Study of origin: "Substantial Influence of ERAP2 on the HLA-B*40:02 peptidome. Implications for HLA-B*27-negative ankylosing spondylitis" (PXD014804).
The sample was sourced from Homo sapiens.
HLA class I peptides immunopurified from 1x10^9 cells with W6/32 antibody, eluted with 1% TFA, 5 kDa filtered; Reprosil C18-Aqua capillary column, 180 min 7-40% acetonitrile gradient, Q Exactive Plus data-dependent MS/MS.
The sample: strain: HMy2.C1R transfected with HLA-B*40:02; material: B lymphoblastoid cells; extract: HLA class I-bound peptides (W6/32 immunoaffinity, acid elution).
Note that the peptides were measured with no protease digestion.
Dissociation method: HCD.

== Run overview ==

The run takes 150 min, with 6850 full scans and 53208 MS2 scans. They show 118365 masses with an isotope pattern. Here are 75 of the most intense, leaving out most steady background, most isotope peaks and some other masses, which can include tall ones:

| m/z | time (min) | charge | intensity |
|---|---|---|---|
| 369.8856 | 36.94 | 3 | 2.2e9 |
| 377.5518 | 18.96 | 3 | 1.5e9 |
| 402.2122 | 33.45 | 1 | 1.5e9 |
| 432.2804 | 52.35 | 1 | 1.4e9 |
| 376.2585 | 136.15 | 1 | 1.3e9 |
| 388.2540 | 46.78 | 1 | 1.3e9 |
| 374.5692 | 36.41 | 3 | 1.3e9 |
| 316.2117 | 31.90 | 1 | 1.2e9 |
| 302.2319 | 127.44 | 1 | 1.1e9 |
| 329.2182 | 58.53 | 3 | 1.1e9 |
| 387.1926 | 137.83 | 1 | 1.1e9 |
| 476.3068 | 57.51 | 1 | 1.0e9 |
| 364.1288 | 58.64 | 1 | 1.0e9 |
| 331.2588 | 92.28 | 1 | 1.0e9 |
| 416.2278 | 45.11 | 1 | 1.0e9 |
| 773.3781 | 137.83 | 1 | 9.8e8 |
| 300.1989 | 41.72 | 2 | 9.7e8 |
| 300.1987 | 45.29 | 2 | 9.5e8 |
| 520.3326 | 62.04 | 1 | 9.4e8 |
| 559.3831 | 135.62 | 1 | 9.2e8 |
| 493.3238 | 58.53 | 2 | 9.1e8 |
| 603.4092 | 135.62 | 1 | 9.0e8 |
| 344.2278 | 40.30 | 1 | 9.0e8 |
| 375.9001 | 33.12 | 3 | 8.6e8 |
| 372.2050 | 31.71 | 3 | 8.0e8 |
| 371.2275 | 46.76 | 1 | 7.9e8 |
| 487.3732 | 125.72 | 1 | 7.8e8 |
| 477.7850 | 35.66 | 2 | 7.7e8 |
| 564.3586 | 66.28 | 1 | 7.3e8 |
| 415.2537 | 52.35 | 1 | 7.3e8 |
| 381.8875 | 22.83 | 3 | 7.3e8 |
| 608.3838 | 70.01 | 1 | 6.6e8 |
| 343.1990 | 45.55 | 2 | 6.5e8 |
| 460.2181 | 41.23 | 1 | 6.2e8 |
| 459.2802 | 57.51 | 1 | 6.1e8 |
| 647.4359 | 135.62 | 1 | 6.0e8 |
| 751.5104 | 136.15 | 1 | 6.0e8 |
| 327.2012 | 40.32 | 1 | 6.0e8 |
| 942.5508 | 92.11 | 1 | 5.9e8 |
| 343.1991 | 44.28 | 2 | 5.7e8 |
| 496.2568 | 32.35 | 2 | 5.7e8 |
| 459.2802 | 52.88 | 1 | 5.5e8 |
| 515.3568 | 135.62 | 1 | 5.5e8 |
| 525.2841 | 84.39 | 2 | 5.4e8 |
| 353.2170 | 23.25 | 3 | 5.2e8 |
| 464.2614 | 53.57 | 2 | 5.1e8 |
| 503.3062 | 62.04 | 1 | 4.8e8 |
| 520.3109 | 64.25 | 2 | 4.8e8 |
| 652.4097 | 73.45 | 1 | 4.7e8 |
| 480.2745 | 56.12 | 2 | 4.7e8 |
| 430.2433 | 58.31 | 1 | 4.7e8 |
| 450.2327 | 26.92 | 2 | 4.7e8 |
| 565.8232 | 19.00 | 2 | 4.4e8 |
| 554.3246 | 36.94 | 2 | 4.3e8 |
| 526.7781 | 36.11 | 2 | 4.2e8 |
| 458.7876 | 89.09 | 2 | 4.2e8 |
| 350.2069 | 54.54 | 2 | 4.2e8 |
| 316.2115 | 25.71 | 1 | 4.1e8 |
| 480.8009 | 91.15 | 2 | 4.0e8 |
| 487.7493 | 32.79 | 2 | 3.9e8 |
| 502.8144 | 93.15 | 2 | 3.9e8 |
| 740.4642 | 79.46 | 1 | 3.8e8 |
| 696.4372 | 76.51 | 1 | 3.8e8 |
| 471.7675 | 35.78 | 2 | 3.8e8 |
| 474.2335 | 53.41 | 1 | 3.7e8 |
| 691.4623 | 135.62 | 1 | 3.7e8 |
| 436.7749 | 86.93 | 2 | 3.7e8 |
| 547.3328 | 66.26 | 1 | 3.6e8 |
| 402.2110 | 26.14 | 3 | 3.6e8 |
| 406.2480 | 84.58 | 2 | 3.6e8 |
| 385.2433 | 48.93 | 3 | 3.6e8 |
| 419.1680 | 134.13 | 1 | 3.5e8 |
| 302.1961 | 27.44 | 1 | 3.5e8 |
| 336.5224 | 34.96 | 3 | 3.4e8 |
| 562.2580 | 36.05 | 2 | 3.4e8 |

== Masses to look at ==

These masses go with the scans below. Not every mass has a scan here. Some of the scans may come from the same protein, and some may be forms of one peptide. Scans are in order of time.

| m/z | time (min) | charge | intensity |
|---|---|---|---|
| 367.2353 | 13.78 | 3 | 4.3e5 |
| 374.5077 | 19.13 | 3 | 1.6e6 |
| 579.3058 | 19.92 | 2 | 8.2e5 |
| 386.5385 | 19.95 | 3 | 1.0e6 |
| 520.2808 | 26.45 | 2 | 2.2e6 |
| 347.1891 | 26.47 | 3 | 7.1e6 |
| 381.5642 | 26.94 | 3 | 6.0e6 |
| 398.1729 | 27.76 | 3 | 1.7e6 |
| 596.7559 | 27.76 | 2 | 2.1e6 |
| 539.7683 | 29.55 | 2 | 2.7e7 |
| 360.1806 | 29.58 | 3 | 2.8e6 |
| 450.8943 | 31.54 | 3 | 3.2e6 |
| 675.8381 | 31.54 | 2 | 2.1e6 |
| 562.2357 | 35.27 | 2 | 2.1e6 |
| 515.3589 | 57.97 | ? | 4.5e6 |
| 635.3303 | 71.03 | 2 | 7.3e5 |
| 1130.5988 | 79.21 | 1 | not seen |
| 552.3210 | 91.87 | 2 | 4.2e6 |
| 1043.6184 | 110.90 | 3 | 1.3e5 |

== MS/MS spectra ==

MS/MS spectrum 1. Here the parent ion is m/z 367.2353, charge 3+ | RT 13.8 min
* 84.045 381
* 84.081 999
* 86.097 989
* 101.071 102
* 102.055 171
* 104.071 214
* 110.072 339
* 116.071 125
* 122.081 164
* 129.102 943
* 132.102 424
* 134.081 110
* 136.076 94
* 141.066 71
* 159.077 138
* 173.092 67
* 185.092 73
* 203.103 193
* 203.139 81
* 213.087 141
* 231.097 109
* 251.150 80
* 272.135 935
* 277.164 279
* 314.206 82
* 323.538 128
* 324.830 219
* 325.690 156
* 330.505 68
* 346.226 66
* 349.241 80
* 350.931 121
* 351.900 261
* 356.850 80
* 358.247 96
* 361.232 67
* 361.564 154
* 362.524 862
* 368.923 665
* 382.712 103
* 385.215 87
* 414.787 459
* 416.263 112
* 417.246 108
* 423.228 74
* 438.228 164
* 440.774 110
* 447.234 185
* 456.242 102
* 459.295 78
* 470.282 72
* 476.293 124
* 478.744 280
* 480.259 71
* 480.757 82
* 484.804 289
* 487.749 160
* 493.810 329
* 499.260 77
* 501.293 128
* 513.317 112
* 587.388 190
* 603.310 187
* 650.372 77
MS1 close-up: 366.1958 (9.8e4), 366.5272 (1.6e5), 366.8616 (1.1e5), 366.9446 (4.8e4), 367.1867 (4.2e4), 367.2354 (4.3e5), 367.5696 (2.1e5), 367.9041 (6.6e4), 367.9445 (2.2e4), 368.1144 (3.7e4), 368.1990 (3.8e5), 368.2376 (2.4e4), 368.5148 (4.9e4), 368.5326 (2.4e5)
Ranking:
1. RDLKKKQAL, probability 0.99
Protein: Leucine--tRNA ligase, cytoplasmic (LARS1, Q9P2J5)
Fragment ions:
132.102,y(1)
203.139,y(2)
459.295,y(4)
587.388,y(5)
358.247,y(6)++
414.787,y(7)++
272.135,b(2)
385.215,b(3)
513.317,b(4)
484.804,b(8)++
440.774,b(7)-NH3++
476.293,b(8)-NH3++
361.232,prec-H2O+++
361.564,prec-NH3+++
84.045,imm. Q-NH3
84.081,imm. K-NH3
86.097,imm. L/I
101.071,imm. Q

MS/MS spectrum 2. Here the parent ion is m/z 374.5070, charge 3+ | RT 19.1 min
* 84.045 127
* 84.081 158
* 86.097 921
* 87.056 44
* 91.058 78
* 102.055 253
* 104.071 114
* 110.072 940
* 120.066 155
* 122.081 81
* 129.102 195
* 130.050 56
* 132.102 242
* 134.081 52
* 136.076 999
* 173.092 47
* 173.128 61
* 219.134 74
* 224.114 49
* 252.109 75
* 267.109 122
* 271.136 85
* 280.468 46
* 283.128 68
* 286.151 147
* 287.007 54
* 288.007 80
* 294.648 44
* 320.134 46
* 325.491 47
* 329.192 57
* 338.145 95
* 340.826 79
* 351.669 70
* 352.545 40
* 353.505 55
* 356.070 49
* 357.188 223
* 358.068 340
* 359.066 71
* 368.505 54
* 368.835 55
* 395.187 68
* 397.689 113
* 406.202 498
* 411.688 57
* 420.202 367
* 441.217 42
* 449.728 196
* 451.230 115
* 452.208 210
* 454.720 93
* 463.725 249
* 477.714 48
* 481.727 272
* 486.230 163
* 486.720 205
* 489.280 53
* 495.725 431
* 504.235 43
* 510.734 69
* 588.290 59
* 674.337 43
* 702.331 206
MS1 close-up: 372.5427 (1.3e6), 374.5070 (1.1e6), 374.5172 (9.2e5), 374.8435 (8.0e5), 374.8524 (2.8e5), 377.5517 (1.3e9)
Ranking:
1. HEALHNHYT, probability 0.90
Protein: Immunoglobulin heavy constant gamma 2 (IGHG2, P01859) (or a close relative)
Fragment ions:
120.066,y(1)
283.128,y(2)
267.109,b(2)
338.145,b(3)
451.230,b(4)
588.290,b(5)
294.648,b(5)++
702.331,b(6)
351.669,b(6)++
420.202,b(7)++
102.055,y(1)-H2O
320.134,b(3)-H2O
411.688,b(7)-NH3++
674.337,a(6)
368.505,prec-H2O+++
368.835,prec-NH3+++
224.114,internal-HN-CO
252.109,internal-HN
84.045,imm. E-H2O
86.097,imm. L/I
87.056,imm. N
110.072,imm. H
136.076,imm. Y

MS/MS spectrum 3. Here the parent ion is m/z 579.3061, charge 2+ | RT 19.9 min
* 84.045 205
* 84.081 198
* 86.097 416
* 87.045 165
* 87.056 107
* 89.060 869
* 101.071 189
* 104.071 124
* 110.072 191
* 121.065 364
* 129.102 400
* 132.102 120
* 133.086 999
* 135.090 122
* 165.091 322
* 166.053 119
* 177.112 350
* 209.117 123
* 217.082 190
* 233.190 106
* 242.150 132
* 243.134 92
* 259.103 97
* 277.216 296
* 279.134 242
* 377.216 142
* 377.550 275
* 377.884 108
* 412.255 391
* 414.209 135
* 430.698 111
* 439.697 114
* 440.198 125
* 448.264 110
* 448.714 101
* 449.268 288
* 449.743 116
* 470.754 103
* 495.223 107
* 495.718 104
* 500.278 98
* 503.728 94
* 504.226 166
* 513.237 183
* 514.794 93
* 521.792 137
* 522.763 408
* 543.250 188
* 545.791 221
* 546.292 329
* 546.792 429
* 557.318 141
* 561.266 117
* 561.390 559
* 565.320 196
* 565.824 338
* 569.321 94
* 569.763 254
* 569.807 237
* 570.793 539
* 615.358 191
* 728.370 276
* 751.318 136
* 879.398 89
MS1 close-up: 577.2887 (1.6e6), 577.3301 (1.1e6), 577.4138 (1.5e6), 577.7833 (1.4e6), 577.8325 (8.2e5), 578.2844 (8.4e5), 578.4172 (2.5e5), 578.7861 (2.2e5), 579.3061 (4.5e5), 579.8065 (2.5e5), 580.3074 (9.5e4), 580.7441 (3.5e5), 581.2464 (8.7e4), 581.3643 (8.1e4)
Ranking:
1. REQEQRQAL, probability 0.85
Protein: Small ribosomal subunit protein mS26 (MRPS26, Q9BYN8)
Fragment ions:
132.102,y(1)
615.358,y(5)
414.209,b(3)
543.250,b(4)
570.793,prec-NH3++
84.045,imm. E-H2O
86.097,imm. L/I
101.071,imm. Q

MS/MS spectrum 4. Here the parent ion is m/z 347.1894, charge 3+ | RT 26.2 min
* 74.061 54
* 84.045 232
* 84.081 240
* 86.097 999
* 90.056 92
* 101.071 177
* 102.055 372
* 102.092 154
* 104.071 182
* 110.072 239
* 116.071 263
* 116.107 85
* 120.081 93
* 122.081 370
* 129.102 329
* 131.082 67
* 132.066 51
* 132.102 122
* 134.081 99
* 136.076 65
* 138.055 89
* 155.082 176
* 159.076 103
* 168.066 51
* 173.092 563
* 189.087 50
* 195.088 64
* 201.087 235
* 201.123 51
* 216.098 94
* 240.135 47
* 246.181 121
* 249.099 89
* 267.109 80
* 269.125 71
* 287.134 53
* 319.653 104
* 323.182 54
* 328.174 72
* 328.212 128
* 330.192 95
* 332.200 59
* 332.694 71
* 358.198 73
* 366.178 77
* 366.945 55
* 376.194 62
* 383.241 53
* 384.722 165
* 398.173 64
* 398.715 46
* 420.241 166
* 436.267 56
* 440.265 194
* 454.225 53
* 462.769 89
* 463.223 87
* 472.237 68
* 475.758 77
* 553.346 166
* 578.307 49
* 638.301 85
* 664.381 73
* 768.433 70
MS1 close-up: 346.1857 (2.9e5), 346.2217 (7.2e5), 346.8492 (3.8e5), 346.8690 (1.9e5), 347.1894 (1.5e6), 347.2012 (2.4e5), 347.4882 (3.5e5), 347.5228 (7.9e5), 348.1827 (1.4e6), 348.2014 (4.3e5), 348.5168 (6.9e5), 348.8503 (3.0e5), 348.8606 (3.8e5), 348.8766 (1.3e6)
Ranking:
1. AEASQLGHKV, probability 0.99
Protein: Talin-1 (TLN1, Q9Y490)
Fragment ions:
246.181,y(2)
383.241,y(3)
440.265,y(4)
553.346,y(5)
768.433,y(7)
384.722,y(7)++
420.241,y(8)++
201.087,b(2)
664.381,y(6)-NH3
332.694,y(6)-NH3++
475.758,y(9)-H2O++
173.092,a(2)
269.125,internal-ASQ-H2O
287.134,internal-ASQ
323.182,internal-GHK
436.267,internal-LGHK
84.045,imm. E-H2O
84.081,imm. K-NH3
86.097,imm. L/I
101.071,imm. Q
102.055,imm. E
110.072,imm. H

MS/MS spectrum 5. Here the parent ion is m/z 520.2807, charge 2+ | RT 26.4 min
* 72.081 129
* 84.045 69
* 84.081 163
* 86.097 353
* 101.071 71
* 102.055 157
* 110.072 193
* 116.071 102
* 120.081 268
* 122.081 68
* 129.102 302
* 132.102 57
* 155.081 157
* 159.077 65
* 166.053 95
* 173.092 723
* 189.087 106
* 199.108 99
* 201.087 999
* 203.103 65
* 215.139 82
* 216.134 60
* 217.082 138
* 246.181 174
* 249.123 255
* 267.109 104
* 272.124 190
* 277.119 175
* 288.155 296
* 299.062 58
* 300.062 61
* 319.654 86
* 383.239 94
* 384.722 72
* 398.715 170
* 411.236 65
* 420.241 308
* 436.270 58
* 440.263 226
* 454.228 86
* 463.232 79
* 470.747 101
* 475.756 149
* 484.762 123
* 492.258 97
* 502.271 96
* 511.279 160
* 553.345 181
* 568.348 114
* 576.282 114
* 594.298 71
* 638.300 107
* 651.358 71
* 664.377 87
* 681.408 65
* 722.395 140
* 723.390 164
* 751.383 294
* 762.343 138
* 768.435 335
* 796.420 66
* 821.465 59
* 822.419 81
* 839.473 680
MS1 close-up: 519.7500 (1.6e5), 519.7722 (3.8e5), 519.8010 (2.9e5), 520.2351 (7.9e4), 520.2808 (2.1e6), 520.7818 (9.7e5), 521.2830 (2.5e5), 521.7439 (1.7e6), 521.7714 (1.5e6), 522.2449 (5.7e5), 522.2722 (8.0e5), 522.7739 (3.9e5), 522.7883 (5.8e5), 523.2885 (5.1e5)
The same neutral mass as scan 4, at another charge and at about the same time. Recurring here: scan 4's b(2), y(2), y(3), y(4), y(5), y(7), y(7)++ and y(8)++.
Ranking:
1. AEASQLGHKV, probability 0.99
Protein: Talin-1 (TLN1, Q9Y490)
Fragment ions:
246.181,y(2)
383.239,y(3)
440.263,y(4)
553.345,y(5)
681.408,y(6)
768.435,y(7)
384.722,y(7)++
839.473,y(8)
420.241,y(8)++
484.762,y(9)++
201.087,b(2)
272.124,b(3)
664.377,y(6)-NH3
821.465,y(8)-H2O
411.236,y(8)-H2O++
475.756,y(9)-H2O++
173.092,a(2)
511.279,prec-H2O++
159.077,internal-AS
436.270,internal-LGHK
72.081,imm. V
84.045,imm. E-H2O
84.081,imm. K-NH3
86.097,imm. L/I
101.071,imm. Q
102.055,imm. E
110.072,imm. H

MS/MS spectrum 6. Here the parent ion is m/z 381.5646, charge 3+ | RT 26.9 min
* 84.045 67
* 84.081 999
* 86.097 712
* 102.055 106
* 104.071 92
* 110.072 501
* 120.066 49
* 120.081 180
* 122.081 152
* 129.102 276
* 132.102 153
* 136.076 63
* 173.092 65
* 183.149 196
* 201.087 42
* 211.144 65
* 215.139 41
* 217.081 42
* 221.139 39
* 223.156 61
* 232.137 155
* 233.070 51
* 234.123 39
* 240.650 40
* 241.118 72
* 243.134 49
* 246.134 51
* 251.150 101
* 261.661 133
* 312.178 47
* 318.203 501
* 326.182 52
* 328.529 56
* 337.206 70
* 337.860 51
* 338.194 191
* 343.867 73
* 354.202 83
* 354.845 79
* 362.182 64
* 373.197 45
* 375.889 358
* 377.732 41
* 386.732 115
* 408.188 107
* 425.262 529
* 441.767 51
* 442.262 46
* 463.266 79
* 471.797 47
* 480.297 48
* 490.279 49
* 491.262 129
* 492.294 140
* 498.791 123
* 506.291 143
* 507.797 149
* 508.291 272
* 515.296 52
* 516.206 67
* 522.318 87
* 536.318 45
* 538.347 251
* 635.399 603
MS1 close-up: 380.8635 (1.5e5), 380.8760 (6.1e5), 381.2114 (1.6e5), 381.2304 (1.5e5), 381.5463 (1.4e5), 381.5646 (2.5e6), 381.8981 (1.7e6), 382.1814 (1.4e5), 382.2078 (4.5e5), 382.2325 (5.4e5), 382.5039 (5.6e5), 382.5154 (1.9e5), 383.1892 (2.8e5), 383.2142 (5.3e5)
Ranking:
1. KELHPLHRL, probability 0.99
Protein: Pseudouridylate synthase RPUSD2 (RPUSD2, Q8IZ73)
Fragment ions:
132.102,y(1)
425.262,y(3)
538.347,y(4)
635.399,y(5)
318.203,y(5)++
386.732,y(6)++
507.797,y(8)++
508.291,b(4)
506.291,b(8)++
498.791,y(8)-H2O++
241.118,b(2)-NH3
354.202,b(3)-NH3
490.279,b(4)-H2O
491.262,b(4)-NH3
246.134,b(4)-NH3++
375.889,prec-NH3+++
183.149,internal-PL-CO
211.144,internal-PL
215.139,internal-EL-CO
223.156,internal-LH-CO
243.134,internal-EL
251.150,internal-LH
84.045,imm. E-H2O
84.081,imm. K-NH3
86.097,imm. L/I
102.055,imm. E
110.072,imm. H

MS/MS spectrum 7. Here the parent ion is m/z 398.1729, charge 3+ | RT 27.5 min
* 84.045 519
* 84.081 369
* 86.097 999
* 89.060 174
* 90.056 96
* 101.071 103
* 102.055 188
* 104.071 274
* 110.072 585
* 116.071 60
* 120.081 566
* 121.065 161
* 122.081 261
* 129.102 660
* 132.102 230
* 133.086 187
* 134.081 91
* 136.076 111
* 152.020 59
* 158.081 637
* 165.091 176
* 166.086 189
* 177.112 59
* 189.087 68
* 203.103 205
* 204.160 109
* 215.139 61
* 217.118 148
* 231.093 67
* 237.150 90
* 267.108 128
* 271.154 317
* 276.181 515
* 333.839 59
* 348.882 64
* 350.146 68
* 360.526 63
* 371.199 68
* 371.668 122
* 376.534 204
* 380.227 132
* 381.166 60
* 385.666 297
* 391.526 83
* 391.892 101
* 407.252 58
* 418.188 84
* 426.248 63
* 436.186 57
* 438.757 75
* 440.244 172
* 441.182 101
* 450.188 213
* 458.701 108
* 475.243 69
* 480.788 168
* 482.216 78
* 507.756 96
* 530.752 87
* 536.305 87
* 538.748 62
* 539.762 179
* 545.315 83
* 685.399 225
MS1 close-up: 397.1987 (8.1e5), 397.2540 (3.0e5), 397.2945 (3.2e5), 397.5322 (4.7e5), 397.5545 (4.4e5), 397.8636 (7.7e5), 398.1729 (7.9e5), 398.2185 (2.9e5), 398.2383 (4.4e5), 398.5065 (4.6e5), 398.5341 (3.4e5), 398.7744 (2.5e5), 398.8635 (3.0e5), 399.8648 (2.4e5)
Ranking:
1. HEREM[+15.9949]AEQF, probability 0.99
Protein: FAS-associated factor 1 (FAF1, Q9UNN5)
Fragment ions:
166.086,y(1)
267.108,b(2)
350.146,b(5)++
385.666,b(6)++
450.188,b(7)++
203.103,b(3)-H2O++
441.182,b(7)-H2O++
84.045,imm. E-H2O
101.071,imm. Q
102.055,imm. E
110.072,imm. H
120.081,imm. F

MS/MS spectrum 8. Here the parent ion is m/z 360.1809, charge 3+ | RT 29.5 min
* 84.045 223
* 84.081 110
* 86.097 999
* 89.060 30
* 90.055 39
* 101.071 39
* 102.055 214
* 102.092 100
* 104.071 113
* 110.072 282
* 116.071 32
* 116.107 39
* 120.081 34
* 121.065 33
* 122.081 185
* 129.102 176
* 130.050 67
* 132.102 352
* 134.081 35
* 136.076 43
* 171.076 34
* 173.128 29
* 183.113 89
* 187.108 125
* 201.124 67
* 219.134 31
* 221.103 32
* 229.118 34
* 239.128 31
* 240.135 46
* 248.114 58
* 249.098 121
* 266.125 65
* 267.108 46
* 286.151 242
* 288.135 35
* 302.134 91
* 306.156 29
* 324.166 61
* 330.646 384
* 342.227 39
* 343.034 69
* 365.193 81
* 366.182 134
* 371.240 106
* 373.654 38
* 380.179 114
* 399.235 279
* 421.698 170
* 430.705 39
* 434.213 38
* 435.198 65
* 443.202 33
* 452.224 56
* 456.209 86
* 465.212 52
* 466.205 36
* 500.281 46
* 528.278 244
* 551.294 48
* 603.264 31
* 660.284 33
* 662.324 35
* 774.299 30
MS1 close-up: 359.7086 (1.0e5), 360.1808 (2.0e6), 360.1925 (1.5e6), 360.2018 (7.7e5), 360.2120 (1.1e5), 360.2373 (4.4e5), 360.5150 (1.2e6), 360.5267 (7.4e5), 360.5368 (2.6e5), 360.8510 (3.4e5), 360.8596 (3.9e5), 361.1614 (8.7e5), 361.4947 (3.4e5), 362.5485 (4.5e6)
Ranking:
1. HEAQHGVTSL, probability 0.99
Protein: POZ-, AT hook-, and zinc finger-containing protein 1 (PATZ1, Q9HBE1)
Fragment ions:
132.102,y(1)
219.134,y(2)
267.108,b(2)
466.205,b(4)
603.264,b(5)
302.134,b(5)++
660.284,b(6)
330.646,b(6)++
380.179,b(7)++
430.705,b(8)++
201.124,y(2)-H2O
249.098,b(2)-H2O
421.698,b(8)-H2O++
465.212,b(9)-H2O++
266.125,internal-QH
84.045,imm. E-H2O
86.097,imm. L/I
101.071,imm. Q
102.055,imm. E
110.072,imm. H

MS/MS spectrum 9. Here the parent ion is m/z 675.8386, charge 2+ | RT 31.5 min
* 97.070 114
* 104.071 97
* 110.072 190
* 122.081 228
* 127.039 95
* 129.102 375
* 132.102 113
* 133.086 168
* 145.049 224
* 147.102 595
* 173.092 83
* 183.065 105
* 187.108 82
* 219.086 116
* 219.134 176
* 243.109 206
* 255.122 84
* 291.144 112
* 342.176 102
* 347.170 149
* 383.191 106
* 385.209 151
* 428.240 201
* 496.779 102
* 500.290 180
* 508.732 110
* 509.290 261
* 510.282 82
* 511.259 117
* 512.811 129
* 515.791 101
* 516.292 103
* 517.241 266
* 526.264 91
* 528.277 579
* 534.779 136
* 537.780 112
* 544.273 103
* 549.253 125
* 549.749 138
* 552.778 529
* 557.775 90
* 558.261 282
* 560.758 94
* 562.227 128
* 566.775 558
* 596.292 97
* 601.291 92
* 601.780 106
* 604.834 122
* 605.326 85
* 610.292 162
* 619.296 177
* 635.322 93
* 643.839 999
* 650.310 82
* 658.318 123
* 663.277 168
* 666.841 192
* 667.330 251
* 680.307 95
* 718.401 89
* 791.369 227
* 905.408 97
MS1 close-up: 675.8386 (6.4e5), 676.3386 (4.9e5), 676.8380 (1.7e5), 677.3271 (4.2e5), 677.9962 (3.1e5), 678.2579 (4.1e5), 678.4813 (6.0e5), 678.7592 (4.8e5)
Ranking:
1. REEM[+15.9949]TKNQVSL, probability 0.99
Protein: Immunoglobulin heavy constant gamma 2 (IGHG2, P01859) (or a close relative)
Fragment ions:
132.102,y(1)
219.134,y(2)
562.227,b(4)
663.277,b(5)
791.369,b(6)
905.408,b(7)
517.241,b(8)++
566.775,b(9)++
610.292,b(10)++
508.732,b(8)-NH3++
557.775,b(9)-H2O++
558.261,b(9)-NH3++
601.291,b(10)-H2O++
601.780,b(10)-NH3++
643.839,prec-CH4SO++
667.330,prec-NH3++
342.176,internal-NQV

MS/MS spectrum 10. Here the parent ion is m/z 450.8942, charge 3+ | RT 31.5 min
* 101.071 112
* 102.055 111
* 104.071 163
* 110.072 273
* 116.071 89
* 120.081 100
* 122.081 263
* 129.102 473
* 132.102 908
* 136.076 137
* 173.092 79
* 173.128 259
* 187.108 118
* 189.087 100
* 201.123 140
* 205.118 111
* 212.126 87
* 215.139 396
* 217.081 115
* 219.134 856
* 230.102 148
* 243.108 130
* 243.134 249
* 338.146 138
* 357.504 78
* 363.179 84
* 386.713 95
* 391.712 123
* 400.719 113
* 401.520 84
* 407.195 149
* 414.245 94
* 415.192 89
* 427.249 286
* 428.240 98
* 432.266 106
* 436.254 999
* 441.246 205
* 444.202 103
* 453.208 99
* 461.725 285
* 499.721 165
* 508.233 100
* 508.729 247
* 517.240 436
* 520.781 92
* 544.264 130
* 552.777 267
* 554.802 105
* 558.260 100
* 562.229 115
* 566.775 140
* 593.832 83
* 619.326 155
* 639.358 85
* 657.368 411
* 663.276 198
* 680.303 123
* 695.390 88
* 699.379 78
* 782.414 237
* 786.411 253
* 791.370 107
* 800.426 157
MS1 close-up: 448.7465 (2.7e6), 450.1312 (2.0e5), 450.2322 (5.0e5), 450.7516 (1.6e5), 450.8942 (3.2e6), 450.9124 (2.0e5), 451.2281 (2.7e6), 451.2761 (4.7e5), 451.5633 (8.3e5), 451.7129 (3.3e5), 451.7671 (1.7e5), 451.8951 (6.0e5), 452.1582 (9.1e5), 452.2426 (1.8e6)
Same neutral mass as scan 9, at another charge and at about the same time. Recurring here: scan 9's b(4), b(5), b(6), b(8)++, b(9)++, y(1) and y(2).
Ranking:
1. REEM[+15.9949]TKNQVSL, probability 0.99
Protein: Immunoglobulin heavy constant gamma 2 (IGHG2, P01859) (or a close relative)
Fragment ions:
132.102,y(1)
219.134,y(2)
415.192,b(3)
562.229,b(4)
663.276,b(5)
791.370,b(6)
453.208,b(7)++
517.240,b(8)++
566.775,b(9)++
201.123,y(2)-H2O
386.713,y(7)-NH3++
444.202,b(7)-H2O++
508.233,b(8)-H2O++
508.729,b(8)-NH3++
558.260,b(9)-NH3++
101.071,imm. Q
102.055,imm. E

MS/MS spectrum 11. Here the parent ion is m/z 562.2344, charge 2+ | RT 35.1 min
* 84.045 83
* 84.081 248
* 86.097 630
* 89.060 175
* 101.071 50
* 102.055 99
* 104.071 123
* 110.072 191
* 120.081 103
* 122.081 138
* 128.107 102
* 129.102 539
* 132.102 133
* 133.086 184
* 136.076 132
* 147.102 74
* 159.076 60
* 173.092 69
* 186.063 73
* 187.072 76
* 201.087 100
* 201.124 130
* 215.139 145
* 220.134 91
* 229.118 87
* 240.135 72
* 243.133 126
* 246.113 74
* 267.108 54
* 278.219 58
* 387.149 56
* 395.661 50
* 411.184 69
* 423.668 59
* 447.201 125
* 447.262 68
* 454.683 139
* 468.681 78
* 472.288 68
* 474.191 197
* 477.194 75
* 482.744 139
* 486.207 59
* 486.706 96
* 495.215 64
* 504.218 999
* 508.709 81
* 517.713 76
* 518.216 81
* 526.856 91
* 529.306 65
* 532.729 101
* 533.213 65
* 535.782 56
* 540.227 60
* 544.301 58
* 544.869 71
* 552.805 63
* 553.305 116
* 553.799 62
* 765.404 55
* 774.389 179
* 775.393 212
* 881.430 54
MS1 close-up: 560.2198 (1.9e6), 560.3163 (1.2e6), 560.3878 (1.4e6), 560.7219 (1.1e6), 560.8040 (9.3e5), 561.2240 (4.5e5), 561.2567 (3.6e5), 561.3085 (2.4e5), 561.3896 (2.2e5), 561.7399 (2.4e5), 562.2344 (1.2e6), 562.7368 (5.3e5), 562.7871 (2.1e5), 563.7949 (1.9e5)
Ranking: not identified

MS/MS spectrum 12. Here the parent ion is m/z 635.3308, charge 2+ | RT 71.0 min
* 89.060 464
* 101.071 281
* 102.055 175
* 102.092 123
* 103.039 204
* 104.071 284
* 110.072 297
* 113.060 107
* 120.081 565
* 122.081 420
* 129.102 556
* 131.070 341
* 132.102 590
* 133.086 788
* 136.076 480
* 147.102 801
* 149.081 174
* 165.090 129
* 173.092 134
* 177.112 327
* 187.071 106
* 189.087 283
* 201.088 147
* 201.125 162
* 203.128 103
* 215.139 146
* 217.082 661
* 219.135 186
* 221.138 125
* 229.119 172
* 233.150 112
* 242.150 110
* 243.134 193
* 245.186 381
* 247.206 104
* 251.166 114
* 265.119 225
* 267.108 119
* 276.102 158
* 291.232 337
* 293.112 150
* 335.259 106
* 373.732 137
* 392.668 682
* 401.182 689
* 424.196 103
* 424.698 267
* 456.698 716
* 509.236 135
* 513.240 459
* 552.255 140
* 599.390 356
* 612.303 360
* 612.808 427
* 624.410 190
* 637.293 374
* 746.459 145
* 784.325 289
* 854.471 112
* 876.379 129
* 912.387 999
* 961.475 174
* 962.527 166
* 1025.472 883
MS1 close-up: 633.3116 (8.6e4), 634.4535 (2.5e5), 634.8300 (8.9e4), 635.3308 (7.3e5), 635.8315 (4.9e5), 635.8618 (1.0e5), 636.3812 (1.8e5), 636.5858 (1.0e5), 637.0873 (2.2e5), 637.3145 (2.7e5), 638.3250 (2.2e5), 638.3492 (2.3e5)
Ranking:
1. HELEQM[+15.9949]QLIL, probability 0.99
Protein: Mitogen-activated protein kinase 6 (MAPK6, Q16659) (or a close relative)
Fragment ions:
132.102,y(1)
245.186,y(2)
267.108,b(2)
509.236,b(4)
637.293,b(5)
784.325,b(6)
392.668,b(6)++
912.387,b(7)
456.698,b(7)++
1025.472,b(8)
513.240,b(8)++
961.475,b(8)-CH4SO
101.071,imm. Q
102.055,imm. E
110.072,imm. H

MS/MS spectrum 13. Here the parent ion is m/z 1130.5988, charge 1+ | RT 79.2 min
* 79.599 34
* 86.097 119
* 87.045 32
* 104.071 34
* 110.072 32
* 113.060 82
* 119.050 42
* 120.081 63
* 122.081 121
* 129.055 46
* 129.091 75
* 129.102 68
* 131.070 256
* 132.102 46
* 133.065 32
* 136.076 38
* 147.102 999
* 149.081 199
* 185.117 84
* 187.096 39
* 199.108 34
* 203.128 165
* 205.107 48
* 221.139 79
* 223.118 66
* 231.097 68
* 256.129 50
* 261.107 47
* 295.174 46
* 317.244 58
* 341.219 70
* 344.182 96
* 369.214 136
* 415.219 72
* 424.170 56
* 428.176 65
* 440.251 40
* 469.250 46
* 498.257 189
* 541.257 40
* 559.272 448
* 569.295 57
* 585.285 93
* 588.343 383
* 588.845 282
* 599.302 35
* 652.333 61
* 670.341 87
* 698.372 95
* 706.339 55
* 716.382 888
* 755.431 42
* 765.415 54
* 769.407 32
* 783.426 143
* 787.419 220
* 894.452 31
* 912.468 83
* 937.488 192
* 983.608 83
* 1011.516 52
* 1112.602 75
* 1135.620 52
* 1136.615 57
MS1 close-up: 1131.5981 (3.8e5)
Ranking:
1. TEIAPTGIESL, probability 0.99
Protein: Tripartite motif-containing protein 59 (TRIM59, Q8IWR1)
Fragment ions:
132.102,y(1)
716.382,y(7)
787.419,y(8)
231.097,b(2)
344.182,b(3)
415.219,b(4)
670.341,b(7)
783.426,b(8)
912.468,b(9)
698.372,y(7)-H2O
769.407,y(8)-H2O
652.333,b(7)-H2O
765.415,b(8)-H2O
894.452,b(9)-H2O
755.431,a(8)
256.129,internal-PTG
369.214,internal-PTGI
498.257,internal-PTGIE
585.285,internal-PTGIES
86.097,imm. L/I

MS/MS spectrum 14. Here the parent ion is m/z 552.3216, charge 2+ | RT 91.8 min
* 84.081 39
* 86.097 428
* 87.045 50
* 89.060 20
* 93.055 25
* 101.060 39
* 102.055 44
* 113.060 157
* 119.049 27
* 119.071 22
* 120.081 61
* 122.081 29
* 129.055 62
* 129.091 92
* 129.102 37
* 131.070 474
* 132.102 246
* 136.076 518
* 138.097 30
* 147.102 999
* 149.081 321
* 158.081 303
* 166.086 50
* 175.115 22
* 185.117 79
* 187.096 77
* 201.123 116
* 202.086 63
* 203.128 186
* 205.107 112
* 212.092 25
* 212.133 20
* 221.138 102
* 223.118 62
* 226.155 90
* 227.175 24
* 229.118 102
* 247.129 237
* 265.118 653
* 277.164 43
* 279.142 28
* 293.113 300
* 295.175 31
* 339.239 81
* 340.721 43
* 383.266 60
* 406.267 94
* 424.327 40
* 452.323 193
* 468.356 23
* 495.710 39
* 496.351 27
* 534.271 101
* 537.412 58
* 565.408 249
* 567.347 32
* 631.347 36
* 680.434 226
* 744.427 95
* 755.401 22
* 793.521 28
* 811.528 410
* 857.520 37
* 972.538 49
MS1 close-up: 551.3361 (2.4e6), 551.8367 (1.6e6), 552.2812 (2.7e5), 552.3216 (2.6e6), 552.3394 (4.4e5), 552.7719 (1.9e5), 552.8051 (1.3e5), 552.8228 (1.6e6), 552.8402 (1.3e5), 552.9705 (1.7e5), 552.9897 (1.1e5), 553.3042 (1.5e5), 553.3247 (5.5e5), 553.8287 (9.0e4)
Ranking:
1. YEPKLIIDL, probability 0.99
Protein: Mitogen-activated protein kinase 6 (MAPK6, Q16659)
Fragment ions:
132.102,y(1)
247.129,y(2)
811.528,y(7)
406.267,y(7)++
293.113,b(2)
631.347,b(5)
744.427,b(6)
857.520,b(7)
972.538,b(8)
229.118,y(2)-H2O
793.521,y(7)-H2O
265.118,a(2)
339.239,internal-PKL
452.323,internal-PKLI
468.356,internal-KLII
565.408,internal-PKLII
680.434,internal-PKLIID
84.081,imm. K-NH3
86.097,imm. L/I
102.055,imm. E
136.076,imm. Y

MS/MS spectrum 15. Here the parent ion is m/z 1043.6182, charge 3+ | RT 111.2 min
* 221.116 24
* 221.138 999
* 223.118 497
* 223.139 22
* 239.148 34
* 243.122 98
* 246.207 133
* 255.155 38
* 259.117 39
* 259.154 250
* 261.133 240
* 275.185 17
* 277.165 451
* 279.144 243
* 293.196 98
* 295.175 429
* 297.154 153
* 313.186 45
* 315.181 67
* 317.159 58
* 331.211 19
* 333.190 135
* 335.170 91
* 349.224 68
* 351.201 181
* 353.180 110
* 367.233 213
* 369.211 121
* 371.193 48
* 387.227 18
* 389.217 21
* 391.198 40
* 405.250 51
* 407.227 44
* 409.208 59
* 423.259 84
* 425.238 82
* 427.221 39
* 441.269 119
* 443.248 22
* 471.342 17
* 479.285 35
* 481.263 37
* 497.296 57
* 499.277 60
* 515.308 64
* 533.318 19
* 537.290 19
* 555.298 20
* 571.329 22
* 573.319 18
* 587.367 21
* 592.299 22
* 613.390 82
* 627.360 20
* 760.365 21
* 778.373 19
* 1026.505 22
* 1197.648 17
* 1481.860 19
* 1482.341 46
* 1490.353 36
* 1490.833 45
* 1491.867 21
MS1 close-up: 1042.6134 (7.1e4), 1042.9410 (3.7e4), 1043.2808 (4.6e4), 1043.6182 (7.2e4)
Ranking: none found

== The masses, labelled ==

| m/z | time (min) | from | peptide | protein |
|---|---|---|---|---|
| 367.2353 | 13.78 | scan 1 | RDLKKKQAL | LARS1 |
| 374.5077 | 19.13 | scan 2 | HEALHNHYT | IGHG2 (or a close relative) |
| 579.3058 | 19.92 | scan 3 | REQEQRQAL | MRPS26 |
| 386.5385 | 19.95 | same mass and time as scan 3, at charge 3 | REQEQRQAL | MRPS26 |
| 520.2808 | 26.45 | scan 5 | AEASQLGHKV | TLN1 |
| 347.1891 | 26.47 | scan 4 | AEASQLGHKV | TLN1 |
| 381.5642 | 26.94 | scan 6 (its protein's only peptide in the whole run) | KELHPLHRL | RPUSD2 (rests on one peptide) |
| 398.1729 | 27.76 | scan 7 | HEREM[+15.9949]AEQF | FAF1 |
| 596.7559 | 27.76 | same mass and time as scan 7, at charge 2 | HEREM[+15.9949]AEQF | FAF1 |
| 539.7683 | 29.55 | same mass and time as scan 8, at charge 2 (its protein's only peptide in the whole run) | HEAQHGVTSL | PATZ1 (rests on one peptide) |
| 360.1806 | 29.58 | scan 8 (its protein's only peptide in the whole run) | HEAQHGVTSL | PATZ1 (rests on one peptide) |
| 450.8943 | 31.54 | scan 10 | REEM[+15.9949]TKNQVSL | IGHG2 (or a close relative) |
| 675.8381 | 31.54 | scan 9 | REEM[+15.9949]TKNQVSL | IGHG2 (or a close relative) |
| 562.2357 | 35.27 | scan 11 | no label | - |
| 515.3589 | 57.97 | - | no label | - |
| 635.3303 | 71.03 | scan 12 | HELEQM[+15.9949]QLIL | MAPK6 (or a close relative) |
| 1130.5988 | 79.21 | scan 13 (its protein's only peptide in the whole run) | TEIAPTGIESL | TRIM59 (rests on one peptide) |
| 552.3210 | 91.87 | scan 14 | YEPKLIIDL | MAPK6 |
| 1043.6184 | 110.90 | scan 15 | no label | - |

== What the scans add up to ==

- Scans 2, 9 and 10: 2 peptides of Immunoglobulin heavy constant gamma 2 (IGHG2, P01859). These scans cover residues 234-244 and 308-316 of its 395 residues. Each could also come from a close relative.
- Scans 12 and 14: 2 peptides of Mitogen-activated protein kinase 6 (MAPK6, Q16659). These scans cover residues 236-245 and 468-476 of its 721 residues. 1 of the peptides could also come from a close relative.